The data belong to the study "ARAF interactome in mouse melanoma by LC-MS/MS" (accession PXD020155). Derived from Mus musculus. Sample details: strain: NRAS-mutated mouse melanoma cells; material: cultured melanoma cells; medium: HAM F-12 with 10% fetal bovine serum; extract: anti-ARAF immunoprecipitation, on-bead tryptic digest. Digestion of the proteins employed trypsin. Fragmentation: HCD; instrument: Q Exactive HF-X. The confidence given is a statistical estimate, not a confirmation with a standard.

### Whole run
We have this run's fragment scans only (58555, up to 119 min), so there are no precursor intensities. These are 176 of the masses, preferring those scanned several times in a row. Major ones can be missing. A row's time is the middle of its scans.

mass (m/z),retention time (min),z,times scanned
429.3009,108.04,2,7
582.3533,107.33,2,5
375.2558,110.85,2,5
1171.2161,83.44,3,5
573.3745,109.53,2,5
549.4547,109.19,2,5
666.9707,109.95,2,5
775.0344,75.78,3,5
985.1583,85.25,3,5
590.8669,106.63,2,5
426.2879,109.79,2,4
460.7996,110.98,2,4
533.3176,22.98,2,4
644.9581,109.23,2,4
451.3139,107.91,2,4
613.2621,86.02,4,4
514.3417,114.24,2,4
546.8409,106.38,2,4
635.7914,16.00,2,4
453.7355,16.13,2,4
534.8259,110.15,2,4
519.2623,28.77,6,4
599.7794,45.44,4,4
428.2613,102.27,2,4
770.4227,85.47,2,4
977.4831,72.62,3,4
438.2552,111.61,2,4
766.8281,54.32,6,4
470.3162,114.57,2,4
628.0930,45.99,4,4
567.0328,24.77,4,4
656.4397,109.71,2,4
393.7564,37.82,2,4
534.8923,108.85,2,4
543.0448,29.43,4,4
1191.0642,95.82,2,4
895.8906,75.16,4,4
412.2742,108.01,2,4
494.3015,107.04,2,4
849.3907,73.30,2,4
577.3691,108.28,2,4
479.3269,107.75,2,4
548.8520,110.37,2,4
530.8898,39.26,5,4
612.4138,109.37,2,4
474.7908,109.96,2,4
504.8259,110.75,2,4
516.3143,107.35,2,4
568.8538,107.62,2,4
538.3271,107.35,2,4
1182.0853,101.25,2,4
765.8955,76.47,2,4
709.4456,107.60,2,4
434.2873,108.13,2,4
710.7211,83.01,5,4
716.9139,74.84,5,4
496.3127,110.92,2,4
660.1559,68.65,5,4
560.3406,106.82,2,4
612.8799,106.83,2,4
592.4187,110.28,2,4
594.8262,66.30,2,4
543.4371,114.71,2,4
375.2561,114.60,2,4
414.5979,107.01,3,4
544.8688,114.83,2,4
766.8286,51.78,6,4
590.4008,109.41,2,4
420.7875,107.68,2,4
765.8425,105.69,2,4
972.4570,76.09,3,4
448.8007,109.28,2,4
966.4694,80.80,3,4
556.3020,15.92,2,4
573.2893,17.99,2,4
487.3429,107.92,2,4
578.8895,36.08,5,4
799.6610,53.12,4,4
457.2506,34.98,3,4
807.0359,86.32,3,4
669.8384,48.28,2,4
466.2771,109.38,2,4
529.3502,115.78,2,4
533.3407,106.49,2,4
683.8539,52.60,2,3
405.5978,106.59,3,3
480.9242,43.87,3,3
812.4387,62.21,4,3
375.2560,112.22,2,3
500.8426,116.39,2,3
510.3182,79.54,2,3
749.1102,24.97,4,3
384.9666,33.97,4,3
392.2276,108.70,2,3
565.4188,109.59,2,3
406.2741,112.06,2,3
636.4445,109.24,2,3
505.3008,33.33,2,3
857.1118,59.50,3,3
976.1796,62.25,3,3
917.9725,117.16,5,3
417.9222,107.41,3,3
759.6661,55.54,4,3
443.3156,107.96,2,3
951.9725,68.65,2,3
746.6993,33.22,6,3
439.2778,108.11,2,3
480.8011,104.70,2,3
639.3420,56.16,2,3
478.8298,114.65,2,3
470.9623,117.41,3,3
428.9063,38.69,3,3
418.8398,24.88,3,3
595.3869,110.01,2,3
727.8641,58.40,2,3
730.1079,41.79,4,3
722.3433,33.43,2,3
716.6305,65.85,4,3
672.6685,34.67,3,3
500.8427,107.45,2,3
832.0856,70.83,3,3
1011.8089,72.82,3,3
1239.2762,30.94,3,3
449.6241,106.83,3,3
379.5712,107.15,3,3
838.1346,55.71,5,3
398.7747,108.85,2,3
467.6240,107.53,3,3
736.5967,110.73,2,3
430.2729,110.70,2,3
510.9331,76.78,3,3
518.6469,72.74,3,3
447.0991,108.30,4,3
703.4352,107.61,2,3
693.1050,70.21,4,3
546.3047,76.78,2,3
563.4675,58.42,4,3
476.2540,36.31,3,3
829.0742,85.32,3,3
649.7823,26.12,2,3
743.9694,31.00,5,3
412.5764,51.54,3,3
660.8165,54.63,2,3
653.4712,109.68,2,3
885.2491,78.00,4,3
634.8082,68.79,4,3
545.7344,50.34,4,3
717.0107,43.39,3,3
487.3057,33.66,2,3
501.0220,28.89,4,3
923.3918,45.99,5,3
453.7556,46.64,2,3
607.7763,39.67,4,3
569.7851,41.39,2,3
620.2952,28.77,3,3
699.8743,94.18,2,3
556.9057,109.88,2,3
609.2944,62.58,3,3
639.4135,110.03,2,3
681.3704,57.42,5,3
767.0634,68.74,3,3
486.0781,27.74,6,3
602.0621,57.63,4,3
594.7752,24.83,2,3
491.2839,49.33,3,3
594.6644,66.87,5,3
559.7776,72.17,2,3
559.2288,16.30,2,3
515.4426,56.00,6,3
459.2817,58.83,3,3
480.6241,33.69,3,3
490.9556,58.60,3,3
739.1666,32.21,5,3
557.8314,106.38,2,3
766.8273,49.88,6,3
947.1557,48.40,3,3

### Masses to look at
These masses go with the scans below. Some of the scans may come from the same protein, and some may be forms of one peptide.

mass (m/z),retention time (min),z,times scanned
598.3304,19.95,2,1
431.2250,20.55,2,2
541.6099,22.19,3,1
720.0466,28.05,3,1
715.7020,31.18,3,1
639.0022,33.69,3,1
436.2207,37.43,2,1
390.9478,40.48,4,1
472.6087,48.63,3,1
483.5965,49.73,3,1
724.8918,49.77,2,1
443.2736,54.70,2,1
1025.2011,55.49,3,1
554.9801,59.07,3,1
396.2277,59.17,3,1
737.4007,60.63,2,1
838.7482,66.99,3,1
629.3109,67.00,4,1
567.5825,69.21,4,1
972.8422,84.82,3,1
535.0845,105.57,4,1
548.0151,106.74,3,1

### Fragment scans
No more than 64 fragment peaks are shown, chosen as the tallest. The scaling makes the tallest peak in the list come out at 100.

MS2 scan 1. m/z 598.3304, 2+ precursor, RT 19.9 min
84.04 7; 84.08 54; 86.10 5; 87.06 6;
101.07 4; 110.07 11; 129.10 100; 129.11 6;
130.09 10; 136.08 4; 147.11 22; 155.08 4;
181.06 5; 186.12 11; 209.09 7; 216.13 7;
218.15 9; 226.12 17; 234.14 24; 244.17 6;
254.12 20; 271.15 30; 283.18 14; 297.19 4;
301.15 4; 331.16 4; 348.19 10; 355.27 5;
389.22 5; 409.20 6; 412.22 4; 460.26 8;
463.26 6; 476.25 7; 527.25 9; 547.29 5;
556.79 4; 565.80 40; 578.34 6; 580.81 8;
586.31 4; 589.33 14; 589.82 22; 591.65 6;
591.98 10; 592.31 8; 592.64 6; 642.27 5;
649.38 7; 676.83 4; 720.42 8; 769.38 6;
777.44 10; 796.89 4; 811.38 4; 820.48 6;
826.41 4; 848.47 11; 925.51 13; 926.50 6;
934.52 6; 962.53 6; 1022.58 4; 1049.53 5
Candidate sequences:
1) NRPPLAAGANSK [0.99]
Protein: Lamina-associated polypeptide 2, isoforms alpha/zeta (Tmpo, Q61033)
What each peak is: 147.11 y1, 234.14 y2, 348.19 y3, 476.25 y5, 547.29 y6, 925.51 y10, 463.26 y10(2+), 271.15 b2, 578.34 b5, 649.38 b6, 720.42 b7, 777.44 b8, 389.22 b8(2+), 848.47 b9, 962.53 b10, 129.10 y1-H2O, 130.09 y1-NH3, 216.13 y2-H2O, 331.16 y3-NH3, 301.15 y7-NH3(2+), 254.12 b2-NH3, 87.06 a1, 820.48 a9, 934.52 a10, 589.33 p-H2O(2+), 589.82 p-NH3(2+), 84.08 imm. K-NH3, 86.10 imm. L/I, 129.11 imm. R

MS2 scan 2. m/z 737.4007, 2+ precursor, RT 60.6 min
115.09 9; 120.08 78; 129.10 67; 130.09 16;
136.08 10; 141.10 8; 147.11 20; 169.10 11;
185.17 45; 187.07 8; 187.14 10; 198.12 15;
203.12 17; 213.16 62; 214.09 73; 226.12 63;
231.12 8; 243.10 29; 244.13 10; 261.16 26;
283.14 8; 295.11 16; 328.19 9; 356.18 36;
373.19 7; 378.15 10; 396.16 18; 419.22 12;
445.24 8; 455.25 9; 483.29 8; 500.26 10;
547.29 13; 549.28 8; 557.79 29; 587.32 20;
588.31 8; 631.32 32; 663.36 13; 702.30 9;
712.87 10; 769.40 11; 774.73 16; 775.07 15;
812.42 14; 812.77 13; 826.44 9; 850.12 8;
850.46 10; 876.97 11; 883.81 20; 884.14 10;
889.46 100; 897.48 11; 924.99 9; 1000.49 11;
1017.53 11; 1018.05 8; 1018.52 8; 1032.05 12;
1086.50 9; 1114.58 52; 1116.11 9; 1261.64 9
Candidate sequences:
1) IVFPQPESTLTNK [0.99]
Protein: PHD finger protein 20-like protein 1 (Phf20l1, Q8CCJ9)
What each peak is: 147.11 y1, 261.16 y2, 663.36 y6, 889.46 y8, 445.24 y8(2+), 1017.53 y9, 1114.58 y10, 557.79 y10(2+), 1261.64 y11, 631.32 y11(2+), 213.16 b2, 129.10 y1-H2O, 130.09 y1-NH3, 244.13 y2-NH3, 1000.49 y9-NH3, 500.26 y9-H2O(2+), 549.28 y10-NH3(2+), 185.17 a2, 198.12 int. PQ-CO, 226.12 int. PQ, 373.19 int. FPQ, 120.08 imm. F
Probably co-isolated: FM[Oxidation]TLLGHSRPIWYVGRDPAAAPATGNK, charge 4, m/z 736.38; its peaks: 295.11 b2, 396.16 b3, 419.22 y4, 587.32 y6, 897.48 y10

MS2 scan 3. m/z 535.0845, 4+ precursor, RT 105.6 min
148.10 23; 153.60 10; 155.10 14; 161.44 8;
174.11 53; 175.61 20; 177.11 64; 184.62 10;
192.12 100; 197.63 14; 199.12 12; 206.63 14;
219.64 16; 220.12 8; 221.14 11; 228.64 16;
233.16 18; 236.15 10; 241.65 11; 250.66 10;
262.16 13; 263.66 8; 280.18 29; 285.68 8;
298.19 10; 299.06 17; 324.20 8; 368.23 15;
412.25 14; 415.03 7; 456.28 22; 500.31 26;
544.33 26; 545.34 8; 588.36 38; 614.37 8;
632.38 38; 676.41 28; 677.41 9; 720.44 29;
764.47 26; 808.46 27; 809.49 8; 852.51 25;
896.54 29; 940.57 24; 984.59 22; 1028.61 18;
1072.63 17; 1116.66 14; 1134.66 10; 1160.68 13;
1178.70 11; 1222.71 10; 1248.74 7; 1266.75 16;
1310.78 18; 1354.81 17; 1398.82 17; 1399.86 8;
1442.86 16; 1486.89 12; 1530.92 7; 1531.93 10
Candidate sequences: no reliable match

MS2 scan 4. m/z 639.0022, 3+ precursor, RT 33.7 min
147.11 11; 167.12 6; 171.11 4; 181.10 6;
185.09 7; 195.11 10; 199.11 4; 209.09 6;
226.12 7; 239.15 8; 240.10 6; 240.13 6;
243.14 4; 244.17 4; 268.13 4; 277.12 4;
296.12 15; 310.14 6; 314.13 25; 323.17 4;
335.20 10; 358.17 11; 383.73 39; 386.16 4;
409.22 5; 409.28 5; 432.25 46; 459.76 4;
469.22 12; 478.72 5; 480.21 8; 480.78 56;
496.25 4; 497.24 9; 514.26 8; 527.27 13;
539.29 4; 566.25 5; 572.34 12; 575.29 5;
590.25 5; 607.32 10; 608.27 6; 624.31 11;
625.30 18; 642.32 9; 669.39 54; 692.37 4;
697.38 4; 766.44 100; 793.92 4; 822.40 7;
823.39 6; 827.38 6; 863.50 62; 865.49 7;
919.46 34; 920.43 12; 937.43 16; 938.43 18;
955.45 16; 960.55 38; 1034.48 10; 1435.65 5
Candidate sequences:
1) QKEQQPTDPPPPPTNLK [0.99]
Protein: pre-rRNA 2'-O-ribose RNA methyltransferase FTSJ3 (Ftsj3, Q9DBE9)
What each peak is: 147.11 y1, 572.34 y5, 669.39 y6, 335.20 y6(2+), 766.44 y7, 383.73 y7(2+), 863.50 y8, 432.25 y8(2+), 960.55 y9, 480.78 y9(2+), 514.26 b4, 642.32 b5, 955.45 b8, 692.37 y13-H2O(2+), 239.15 b2-H2O, 240.13 b2-NH3, 185.09 b3-NH3(2+), 496.25 b4-H2O, 497.24 b4-NH3, 624.31 b5-H2O, 625.30 b5-NH3, 822.40 b7-H2O, 823.39 b7-NH3, 937.43 b8-H2O, 938.43 b8-NH3, 469.22 b8-H2O(2+), 167.12 int. PP-CO, 171.11 int. PT-CO, 181.10 int. PT-H2O, 195.11 int. PP, 199.11 int. PT, 226.12 int. QP, 296.12 int. PTD-H2O, 310.14 int. DPP, 314.13 int. PTD, 386.16 int. EQQ

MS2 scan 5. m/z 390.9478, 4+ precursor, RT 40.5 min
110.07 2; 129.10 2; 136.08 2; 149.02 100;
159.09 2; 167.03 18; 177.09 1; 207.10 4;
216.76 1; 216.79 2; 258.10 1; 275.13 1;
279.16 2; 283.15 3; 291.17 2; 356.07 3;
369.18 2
Candidate sequences:
1) HHPDLHLWAYSGK [0.90]
Protein: PHD finger protein 20-like protein 1 (Phf20l1, Q8CCJ9)
What each peak is: 291.17 y3, 275.13 b2, 369.18 b6(2+), 129.10 y1-H2O, 110.07 imm. H, 136.08 imm. Y, 159.09 imm. W

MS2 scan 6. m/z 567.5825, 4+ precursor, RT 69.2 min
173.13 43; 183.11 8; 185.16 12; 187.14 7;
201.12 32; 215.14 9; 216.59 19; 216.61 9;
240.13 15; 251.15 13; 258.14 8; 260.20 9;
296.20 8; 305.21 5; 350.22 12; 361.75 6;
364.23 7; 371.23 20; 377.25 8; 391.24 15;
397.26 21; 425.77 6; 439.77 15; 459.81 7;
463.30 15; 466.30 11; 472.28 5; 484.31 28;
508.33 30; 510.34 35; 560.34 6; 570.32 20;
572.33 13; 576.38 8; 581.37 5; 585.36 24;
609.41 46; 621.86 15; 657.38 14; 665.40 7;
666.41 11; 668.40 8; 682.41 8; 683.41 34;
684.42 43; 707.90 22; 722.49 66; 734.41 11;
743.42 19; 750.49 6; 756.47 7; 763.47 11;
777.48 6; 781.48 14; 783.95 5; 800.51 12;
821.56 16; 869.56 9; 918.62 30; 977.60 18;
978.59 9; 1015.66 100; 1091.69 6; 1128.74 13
Candidate sequences:
1) SGKSPILVATAVAARGLDISNVK [0.90]
Protein: ATP-dependent RNA helicase DDX3X (Ddx3x, Q62167) (or a close relative)
What each peak is: 560.34 y5, 572.33 y11(2+), 621.86 y12(2+), 657.38 y13(2+), 707.90 y14(2+), 472.28 y14(3+), 743.42 y15(2+), 570.32 b6, 683.41 b7, 734.41 y15-H2O(2+), 783.95 y16-H2O(2+), 665.40 b7-H2O
Probably co-isolated: VTLEKLPPVLVLHLK, charge 3, m/z 567.03; its peaks: 201.12 b2, 260.20 y2, 397.26 y3, 510.34 y4, 609.41 y5, 684.42 b6, 722.49 y6, 781.48 b7, 821.56 y7, 918.62 y8, 977.60 b9, 1015.66 y9, 1128.74 y10

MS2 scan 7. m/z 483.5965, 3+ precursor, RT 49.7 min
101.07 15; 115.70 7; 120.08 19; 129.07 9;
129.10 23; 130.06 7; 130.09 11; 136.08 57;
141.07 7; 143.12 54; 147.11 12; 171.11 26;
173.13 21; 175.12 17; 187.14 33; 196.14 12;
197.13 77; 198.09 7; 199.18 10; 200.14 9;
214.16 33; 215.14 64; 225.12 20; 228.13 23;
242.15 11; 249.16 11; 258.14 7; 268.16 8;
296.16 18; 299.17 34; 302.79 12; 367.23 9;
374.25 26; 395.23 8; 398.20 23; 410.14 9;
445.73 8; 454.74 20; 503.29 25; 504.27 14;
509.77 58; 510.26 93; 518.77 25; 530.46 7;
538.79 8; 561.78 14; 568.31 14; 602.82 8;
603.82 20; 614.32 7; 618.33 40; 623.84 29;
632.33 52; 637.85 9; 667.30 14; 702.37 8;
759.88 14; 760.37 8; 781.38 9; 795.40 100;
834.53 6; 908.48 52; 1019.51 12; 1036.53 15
Candidate sequences:
1) ELAVQIYEEARK [0.99]
Protein: ATP-dependent RNA helicase DDX3X (Ddx3x, Q62167) (or a close relative)
What each peak is: 147.11 y1, 374.25 y3, 503.29 y4, 632.33 y5, 795.40 y6, 398.20 y6(2+), 908.48 y7, 454.74 y7(2+), 1036.53 y8, 518.77 y8(2+), 568.31 y9(2+), 603.82 y10(2+), 129.10 y1-H2O, 130.09 y1-NH3, 614.32 y5-H2O, 1019.51 y8-NH3, 509.77 y8-H2O(2+), 510.26 y8-NH3(2+), 225.12 b2-H2O, 296.16 b3-H2O, 395.23 b4-H2O, 215.14 a2, 143.12 int. AV-CO, 171.11 int. AV, 200.14 int. VQ-CO, 214.16 int. QI-CO, 228.13 int. VQ, 242.15 int. QI, 299.17 int. AVQ, 101.07 imm. Q, 136.08 imm. Y

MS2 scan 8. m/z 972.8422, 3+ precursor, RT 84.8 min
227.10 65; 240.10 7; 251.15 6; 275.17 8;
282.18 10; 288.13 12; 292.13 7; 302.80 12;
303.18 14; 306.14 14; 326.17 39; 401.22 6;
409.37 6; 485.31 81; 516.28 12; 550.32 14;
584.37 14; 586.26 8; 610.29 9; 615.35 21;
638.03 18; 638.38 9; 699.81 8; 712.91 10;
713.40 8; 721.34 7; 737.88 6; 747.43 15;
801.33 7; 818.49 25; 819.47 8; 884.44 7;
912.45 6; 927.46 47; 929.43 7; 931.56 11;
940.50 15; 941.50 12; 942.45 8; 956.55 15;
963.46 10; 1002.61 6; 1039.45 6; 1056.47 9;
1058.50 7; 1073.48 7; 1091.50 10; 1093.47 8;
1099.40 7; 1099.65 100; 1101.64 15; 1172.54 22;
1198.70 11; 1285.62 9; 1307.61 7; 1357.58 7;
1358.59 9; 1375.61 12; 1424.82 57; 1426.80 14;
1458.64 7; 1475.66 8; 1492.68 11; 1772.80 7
Candidate sequences:
1) AFSISSQNQQQSSVPEVPAIAYVPLQK [0.99]
Protein: PHD finger protein 20-like protein 1 (Phf20l1, Q8CCJ9)
What each peak is: 275.17 y2, 485.31 y4, 584.37 y5, 747.43 y6, 818.49 y7, 931.56 y8, 1002.61 y9, 1099.65 y10, 550.32 y10(2+), 1198.70 y11, 1424.82 y13, 712.91 y13(2+), 306.14 b3, 721.34 b7, 963.46 b9, 1091.50 b10, 1492.68 b14, 288.13 b3-H2O, 401.22 b4-H2O, 1375.61 b13-H2O, 1475.66 b14-NH3, 227.10 int. PE, 282.18 int. PAI, 326.17 int. VPE, 516.28 int. PAIAY, 615.35 int. PAIAYV

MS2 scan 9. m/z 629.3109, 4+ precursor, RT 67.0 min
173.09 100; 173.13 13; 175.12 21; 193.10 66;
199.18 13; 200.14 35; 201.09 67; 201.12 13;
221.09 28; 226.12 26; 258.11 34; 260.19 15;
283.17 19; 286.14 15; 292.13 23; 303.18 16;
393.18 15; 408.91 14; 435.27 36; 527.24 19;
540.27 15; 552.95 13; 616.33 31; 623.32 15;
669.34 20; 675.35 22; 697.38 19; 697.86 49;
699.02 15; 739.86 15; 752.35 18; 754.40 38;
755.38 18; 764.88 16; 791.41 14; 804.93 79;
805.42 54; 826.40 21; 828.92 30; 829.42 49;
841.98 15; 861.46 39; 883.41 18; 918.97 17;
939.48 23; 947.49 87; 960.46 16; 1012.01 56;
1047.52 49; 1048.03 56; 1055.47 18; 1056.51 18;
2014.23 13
Candidate sequences:
1) AEGYAEGDLTLYHRTSVTDFLR [0.99]
Protein: pre-rRNA 2'-O-ribose RNA methyltransferase FTSJ3 (Ftsj3, Q9DBE9)
What each peak is: 175.12 y1, 435.27 y3, 616.33 y10(2+), 697.86 y11(2+), 754.40 y12(2+), 804.93 y13(2+), 861.46 y14(2+), 918.97 y15(2+), 947.49 y16(2+), 1012.01 y17(2+), 1047.52 y18(2+), 201.09 b2, 258.11 b3, 173.09 a2, 173.13 int. VT-CO, 193.10 int. GY-CO, 201.12 int. VT, 221.09 int. GY, 292.13 int. GYA

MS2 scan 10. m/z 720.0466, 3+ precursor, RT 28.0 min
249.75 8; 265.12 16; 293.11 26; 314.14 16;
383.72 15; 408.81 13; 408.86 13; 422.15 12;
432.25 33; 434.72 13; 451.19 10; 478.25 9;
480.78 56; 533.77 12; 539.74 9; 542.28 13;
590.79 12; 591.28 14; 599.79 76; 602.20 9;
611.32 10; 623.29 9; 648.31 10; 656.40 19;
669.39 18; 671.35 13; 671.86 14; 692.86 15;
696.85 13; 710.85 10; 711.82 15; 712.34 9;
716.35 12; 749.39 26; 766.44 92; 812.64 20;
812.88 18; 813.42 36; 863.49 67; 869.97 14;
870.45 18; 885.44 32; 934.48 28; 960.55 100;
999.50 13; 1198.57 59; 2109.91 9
Against scan 4, this peptide measures about 243.13 Da heavier. Shared peaks include scan 4's y6, y7, y7(2+), y8, y8(2+), y9 and y9(2+). Moved by the same mass: that scan's b5 to 885.44 (b7 here), b8 to 1198.57 (b10 here).
Candidate sequences:
1) SRQKEQQPTDPPPPPTNLK [0.90]
Protein: pre-rRNA 2'-O-ribose RNA methyltransferase FTSJ3 (Ftsj3, Q9DBE9)
What each peak is: 669.39 y6, 766.44 y7, 383.72 y7(2+), 863.49 y8, 432.25 y8(2+), 960.55 y9, 480.78 y9(2+), 885.44 b7, 542.28 b9(2+), 1198.57 b10, 599.79 b10(2+), 648.31 b11(2+), 696.85 b12(2+), 692.86 y13-NH3(2+), 611.32 b5-H2O, 434.72 b7-NH3(2+), 533.77 b9-NH3(2+), 590.79 b10-H2O(2+), 591.28 b10-NH3(2+), 314.14 int. PTD

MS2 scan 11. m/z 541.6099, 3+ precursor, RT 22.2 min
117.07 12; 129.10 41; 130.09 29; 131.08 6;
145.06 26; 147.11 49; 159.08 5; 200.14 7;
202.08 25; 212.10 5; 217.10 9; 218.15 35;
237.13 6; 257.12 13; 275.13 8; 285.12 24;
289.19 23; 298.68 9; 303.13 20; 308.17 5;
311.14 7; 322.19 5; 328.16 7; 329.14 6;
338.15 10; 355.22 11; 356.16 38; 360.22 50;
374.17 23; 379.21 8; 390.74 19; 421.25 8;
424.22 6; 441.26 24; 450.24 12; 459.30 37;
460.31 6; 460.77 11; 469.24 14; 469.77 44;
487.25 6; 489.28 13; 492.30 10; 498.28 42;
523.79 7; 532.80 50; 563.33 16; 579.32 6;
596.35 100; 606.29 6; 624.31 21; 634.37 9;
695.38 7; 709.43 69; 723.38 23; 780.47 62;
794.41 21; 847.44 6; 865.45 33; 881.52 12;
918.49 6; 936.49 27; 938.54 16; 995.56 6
Candidate sequences:
1) RIPGSTEAFSHQHR [0.60]
2) IAHQHFIQETEAAK [0.15]
Protein: Paired amphipathic helix protein Sin3a (Sin3a, Q60520), if the peptide is right
What each peak is under the best match: 723.38 b7-H2O, 794.41 b8-H2O
Probably co-isolated: SGGTALHVAAAK, charge 2, m/z 541.80; its peaks: 145.06 b2, 147.11 y1, 202.08 b3, 218.15 y2, 289.19 y3, 303.13 b4, 360.22 y4, 374.17 b5, 459.30 y5, 487.25 b6, 596.35 y6, 624.31 b7, 709.43 y7, 780.47 y8, 865.45 b10, 881.52 y9, 936.49 b11, 938.54 y10, 995.56 y11

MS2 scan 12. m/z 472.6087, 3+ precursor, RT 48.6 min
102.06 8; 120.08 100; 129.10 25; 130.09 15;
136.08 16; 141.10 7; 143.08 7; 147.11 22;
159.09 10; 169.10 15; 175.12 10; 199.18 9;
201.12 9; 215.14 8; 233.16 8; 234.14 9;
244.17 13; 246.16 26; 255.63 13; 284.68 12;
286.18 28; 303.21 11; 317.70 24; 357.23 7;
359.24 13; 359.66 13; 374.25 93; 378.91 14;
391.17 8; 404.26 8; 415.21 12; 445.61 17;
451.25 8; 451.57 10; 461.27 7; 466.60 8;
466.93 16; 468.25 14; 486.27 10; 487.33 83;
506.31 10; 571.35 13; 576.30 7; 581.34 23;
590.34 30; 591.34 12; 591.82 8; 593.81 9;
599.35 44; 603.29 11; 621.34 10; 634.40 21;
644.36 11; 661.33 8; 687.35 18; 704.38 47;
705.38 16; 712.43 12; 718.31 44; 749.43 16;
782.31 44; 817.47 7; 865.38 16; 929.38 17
Candidate sequences:
1) ELRSLLNWRTK [0.99]
Protein: pre-rRNA 2'-O-ribose RNA methyltransferase FTSJ3 (Ftsj3, Q9DBE9)
What each peak is: 147.11 y1, 404.26 y3, 590.34 y4, 704.38 y5, 817.47 y6, 486.27 b4, 599.35 b5, 712.43 b6, 129.10 y1-H2O, 130.09 y1-NH3, 687.35 y5-NH3, 468.25 b4-H2O, 581.34 b5-H2O, 102.06 a1, 215.14 a2, 571.35 a5, 466.60 p-H2O(3+), 466.93 p-NH3(3+), 357.23 int. LRS, 159.09 imm. W
Probably co-isolated: SM[Oxidation]RFEDFLARK, charge 3, m/z 472.57; its peaks: 374.25 y3, 391.17 b3, 487.33 y4, 634.40 y5, 749.43 y6, 782.31 b6, 929.38 b7

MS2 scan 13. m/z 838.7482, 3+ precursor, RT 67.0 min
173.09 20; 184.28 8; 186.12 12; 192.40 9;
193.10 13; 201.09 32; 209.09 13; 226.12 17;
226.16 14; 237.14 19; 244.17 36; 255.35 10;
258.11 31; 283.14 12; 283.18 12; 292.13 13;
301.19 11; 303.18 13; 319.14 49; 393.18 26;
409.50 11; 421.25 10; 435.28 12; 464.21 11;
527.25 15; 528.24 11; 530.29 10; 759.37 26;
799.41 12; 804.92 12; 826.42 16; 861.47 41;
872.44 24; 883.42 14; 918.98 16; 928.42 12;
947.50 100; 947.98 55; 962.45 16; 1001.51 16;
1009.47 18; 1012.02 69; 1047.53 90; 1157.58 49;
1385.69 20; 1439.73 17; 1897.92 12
The same neutral mass as scan 9, in a different charge state and at about the same time. The peaks in common include that scan's b3, y3, y13(2+), y14(2+), y15(2+), y16(2+), y17(2+) and y18(2+).
Candidate sequences:
1) AEGYAEGDLTLYHRTSVTDFLR [0.90]
Protein: pre-rRNA 2'-O-ribose RNA methyltransferase FTSJ3 (Ftsj3, Q9DBE9)
What each peak is: 435.28 y3, 804.92 y13(2+), 861.47 y14(2+), 918.98 y15(2+), 947.50 y16(2+), 1012.02 y17(2+), 1047.53 y18(2+), 1157.58 y20(2+), 201.09 b2, 258.11 b3, 173.09 a2, 292.13 int. GYA

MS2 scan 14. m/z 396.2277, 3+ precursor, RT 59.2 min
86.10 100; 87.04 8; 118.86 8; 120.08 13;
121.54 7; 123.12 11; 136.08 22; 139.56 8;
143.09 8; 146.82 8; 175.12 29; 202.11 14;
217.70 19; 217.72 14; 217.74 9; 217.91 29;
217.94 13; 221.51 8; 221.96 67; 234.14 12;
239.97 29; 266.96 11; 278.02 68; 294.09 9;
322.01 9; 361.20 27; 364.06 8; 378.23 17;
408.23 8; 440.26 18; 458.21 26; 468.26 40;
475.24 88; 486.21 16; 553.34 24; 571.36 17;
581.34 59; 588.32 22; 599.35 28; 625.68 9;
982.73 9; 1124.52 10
Compared with scan 12, this peptide measures about 229.14 Da lighter. Shared peaks include that scan's b5. Shifted by that mass: scan 12's y3 to 175.12 (y1 here), y4 to 361.20 (y2 here), y5 to 475.24 (y3 here), y6 to 588.32 (y4 here).
Candidate sequences:
1) ELRSLLNWR [0.99]
Protein: pre-rRNA 2'-O-ribose RNA methyltransferase FTSJ3 (Ftsj3, Q9DBE9)
What each peak is: 175.12 y1, 361.20 y2, 475.24 y3, 588.32 y4, 599.35 b5, 458.21 y3-NH3, 468.26 b4-H2O, 581.34 b5-H2O, 571.36 a5, 86.10 imm. L/I

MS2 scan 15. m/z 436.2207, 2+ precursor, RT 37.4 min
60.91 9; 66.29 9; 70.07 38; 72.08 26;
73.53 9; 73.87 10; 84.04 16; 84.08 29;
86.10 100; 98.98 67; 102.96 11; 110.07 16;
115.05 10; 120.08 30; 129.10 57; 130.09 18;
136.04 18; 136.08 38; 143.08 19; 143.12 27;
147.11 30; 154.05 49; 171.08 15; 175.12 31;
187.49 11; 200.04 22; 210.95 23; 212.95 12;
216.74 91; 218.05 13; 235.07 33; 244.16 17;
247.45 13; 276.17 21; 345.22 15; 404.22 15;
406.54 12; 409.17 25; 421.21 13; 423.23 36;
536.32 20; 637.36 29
Candidate sequences:
1) SM[Oxidation]TLFTR [0.99]
Protein: Thymocyte nuclear protein 1 (Thyn1, Q91YJ3)
What each peak is: 175.12 y1, 276.17 y2, 423.23 y3, 536.32 y4, 637.36 y5, 235.07 b2, 171.08 b2-CH4SO, 404.22 p-CH4SO(2+), 86.10 imm. L/I, 120.08 imm. F

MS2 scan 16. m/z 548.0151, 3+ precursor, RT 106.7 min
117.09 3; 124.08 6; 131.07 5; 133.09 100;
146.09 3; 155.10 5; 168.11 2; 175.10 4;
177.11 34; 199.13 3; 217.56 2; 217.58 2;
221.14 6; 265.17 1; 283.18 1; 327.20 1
Candidate sequences: none found

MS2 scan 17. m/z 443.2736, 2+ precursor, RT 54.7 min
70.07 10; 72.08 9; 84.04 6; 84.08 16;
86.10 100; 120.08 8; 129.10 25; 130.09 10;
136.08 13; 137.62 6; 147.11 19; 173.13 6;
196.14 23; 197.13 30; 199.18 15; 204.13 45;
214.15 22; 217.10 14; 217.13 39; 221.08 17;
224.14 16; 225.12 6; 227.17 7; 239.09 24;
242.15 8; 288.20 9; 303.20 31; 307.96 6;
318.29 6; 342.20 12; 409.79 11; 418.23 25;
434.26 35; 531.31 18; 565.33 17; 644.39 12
Candidate sequences:
1) QLLLDVGK [0.99]
Protein: PHD finger protein 20-like protein 1 (Phf20l1, Q8CCJ9)
What each peak is: 147.11 y1, 204.13 y2, 303.20 y3, 418.23 y4, 531.31 y5, 644.39 y6, 242.15 b2, 129.10 y1-H2O, 130.09 y1-NH3, 224.14 b2-H2O, 225.12 b2-NH3, 565.33 b5-H2O, 214.15 a2, 434.26 p-H2O(2+), 199.18 int. LL-CO, 227.17 int. LL, 342.20 int. LLD, 72.08 imm. V, 84.04 imm. Q-NH3, 84.08 imm. K-NH3, 86.10 imm. L/I

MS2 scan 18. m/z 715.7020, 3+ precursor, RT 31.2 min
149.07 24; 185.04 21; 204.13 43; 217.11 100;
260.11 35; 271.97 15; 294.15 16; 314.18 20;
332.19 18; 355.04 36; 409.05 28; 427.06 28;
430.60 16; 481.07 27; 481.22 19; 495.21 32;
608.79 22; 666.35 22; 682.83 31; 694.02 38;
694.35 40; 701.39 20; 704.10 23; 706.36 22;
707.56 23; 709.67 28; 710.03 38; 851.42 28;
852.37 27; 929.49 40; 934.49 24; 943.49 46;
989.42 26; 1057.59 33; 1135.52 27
Candidate sequences:
1) MQASYRDHVKEVQQLQGK [0.90]
Protein: Ribosome-binding protein 1 (Rrbp1, Q99PL5)
What each peak is: 204.13 y2, 332.19 y3, 701.39 y6, 929.49 y8, 1057.59 y9, 943.49 y16(2+), 260.11 b2, 852.37 b7, 989.42 b8, 495.21 b8(2+), 608.79 b10(2+), 314.18 y3-H2O, 934.49 y16-H2O(2+), 710.03 p-NH3(3+)

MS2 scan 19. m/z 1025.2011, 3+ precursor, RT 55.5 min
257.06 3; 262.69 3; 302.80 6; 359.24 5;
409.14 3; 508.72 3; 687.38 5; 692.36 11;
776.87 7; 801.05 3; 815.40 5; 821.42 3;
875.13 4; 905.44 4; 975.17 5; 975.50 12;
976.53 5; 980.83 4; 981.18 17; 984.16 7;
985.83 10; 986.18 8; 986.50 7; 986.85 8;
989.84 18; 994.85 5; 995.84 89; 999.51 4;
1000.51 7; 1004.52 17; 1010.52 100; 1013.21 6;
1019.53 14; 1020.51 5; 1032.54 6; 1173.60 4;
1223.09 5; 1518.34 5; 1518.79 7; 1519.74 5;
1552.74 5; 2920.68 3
Candidate sequences: not identified

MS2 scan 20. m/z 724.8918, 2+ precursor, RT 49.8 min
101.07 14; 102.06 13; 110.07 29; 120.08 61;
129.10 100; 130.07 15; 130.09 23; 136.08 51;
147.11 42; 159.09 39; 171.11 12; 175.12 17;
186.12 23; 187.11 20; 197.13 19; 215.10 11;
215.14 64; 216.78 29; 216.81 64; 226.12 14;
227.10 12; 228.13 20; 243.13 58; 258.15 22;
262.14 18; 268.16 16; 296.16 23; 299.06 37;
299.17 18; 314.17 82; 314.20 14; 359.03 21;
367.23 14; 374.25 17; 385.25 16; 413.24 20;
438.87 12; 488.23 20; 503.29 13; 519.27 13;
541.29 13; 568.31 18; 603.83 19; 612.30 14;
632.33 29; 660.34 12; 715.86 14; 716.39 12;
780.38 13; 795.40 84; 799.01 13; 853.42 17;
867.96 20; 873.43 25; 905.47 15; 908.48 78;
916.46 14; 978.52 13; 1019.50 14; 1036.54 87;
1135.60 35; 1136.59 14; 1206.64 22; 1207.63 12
The same neutral mass as scan 7, at another charge and at about the same time. Shared peaks include scan 7's y3, y4, y5, y6, y7, y8, y9(2+) and y10(2+).
Candidate sequences:
1) ELAVQIYEEARK [0.99]
Protein: ATP-dependent RNA helicase DDX3X (Ddx3x, Q62167) (or a close relative)
What each peak is: 147.11 y1, 374.25 y3, 503.29 y4, 632.33 y5, 795.40 y6, 908.48 y7, 1036.54 y8, 1135.60 y9, 568.31 y9(2+), 1206.64 y10, 603.83 y10(2+), 243.13 b2, 314.17 b3, 413.24 b4, 541.29 b5, 129.10 y1-H2O, 130.09 y1-NH3, 1019.50 y8-NH3, 296.16 b3-H2O, 102.06 a1, 215.14 a2, 716.39 p-NH3(2+), 171.11 int. AV, 228.13 int. VQ, 299.17 int. AVQ, 101.07 imm. Q, 136.08 imm. Y

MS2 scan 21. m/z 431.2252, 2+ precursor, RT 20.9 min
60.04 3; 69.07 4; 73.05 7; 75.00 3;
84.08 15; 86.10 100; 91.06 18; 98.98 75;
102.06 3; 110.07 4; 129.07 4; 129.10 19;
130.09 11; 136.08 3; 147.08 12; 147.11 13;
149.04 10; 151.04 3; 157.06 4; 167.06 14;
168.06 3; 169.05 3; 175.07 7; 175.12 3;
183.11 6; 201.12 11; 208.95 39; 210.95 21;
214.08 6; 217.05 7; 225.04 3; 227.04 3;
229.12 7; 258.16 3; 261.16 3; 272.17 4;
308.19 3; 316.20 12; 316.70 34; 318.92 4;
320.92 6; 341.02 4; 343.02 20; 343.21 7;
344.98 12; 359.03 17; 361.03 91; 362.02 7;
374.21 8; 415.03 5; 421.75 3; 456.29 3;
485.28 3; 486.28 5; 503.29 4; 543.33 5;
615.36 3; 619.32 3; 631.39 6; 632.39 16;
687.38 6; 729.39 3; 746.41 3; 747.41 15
Candidate sequences:
1) SSGSSLAPR [0.99]
Protein: PHD finger protein 20-like protein 1 (Phf20l1, Q8CCJ9)
What each peak is: 175.12 y1, 272.17 y2, 343.21 y3, 456.29 y4, 543.33 y5, 687.38 y7, 175.07 b2, 157.06 b2-H2O, 214.08 b3-H2O, 60.04 a1, 147.08 a2, 86.10 imm. L/I

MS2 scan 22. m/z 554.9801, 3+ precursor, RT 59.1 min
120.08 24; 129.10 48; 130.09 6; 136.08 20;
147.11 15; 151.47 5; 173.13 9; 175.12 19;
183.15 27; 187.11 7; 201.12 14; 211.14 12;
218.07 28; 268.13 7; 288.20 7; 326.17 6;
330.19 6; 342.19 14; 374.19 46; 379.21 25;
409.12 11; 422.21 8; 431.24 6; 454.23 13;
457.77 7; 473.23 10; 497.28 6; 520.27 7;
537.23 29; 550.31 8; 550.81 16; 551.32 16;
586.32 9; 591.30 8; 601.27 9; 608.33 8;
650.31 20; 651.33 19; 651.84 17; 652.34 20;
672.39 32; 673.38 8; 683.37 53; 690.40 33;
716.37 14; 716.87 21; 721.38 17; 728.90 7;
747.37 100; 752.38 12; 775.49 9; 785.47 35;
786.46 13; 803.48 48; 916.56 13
Candidate sequences:
1) LQHPLTILPIDQM[Oxidation]K [0.99]
Protein: Protein sprouty homolog 4 (Spry4, Q9WTP2)
What each peak is: 147.11 y1, 422.21 y3, 537.23 y4, 650.31 y5, 747.37 y6, 374.19 y6(2+), 379.21 b3, 690.40 b6, 803.48 b7, 916.56 b8, 129.10 y1-H2O, 130.09 y1-NH3, 473.23 y4-CH4SO, 586.32 y5-CH4SO, 683.37 y6-CH4SO, 342.19 y6-CH4SO(2+), 672.39 b6-H2O, 673.38 b6-NH3, 785.47 b7-H2O, 786.46 b7-NH3, 183.15 int. PL-CO, 211.14 int. PL, 326.17 int. PID, 601.27 int. PIDQM[Oxidation]

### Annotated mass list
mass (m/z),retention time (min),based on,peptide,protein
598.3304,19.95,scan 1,NRPPLAAGANSK,Tmpo
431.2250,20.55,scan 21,SSGSSLAPR,Phf20l1
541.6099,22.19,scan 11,RIPGSTEAFSHQHR (uncertain),"Sin3a, if the peptide is right"
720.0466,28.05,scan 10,SRQKEQQPTDPPPPPTNLK,Ftsj3
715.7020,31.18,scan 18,MQASYRDHVKEVQQLQGK,Rrbp1
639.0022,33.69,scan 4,QKEQQPTDPPPPPTNLK,Ftsj3
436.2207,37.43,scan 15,SM[Oxidation]TLFTR,Thyn1
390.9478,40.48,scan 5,HHPDLHLWAYSGK,Phf20l1
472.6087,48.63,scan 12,ELRSLLNWRTK,Ftsj3
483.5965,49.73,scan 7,ELAVQIYEEARK,Ddx3x (or a close relative)
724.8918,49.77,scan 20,ELAVQIYEEARK,Ddx3x (or a close relative)
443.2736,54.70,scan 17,QLLLDVGK,Phf20l1
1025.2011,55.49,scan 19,unknown,-
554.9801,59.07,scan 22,LQHPLTILPIDQM[Oxidation]K,Spry4
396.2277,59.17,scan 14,ELRSLLNWR,Ftsj3
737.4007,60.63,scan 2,IVFPQPESTLTNK,Phf20l1
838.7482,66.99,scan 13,AEGYAEGDLTLYHRTSVTDFLR,Ftsj3
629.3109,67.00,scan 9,AEGYAEGDLTLYHRTSVTDFLR,Ftsj3
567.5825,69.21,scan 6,SGKSPILVATAVAARGLDISNVK,Ddx3x (or a close relative)
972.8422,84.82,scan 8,AFSISSQNQQQSSVPEVPAIAYVPLQK,Phf20l1
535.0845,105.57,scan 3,unknown,-
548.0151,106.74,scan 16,unknown,-

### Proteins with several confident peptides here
- Scans 2, 5, 8, 17 and 21: 5 peptides of PHD finger protein 20-like protein 1 (Phf20l1, Q8CCJ9). These scans cover residues 250-262, 441-467, 604-612, 799-811 and 996-1003 of its 1013 residues.
- Scans 4, 9, 10, 12, 13 and 14: 5 peptides of pre-rRNA 2'-O-ribose RNA methyltransferase FTSJ3 (Ftsj3, Q9DBE9). These scans cover residues 238-259, 304-314 and 553-571 of its 838 residues.
- Scans 6, 7 and 20: 2 peptides of ATP-dependent RNA helicase DDX3X (Ddx3x, Q62167). These scans cover residues 277-288 and 489-511 of its 662 residues. Each could also come from a close relative.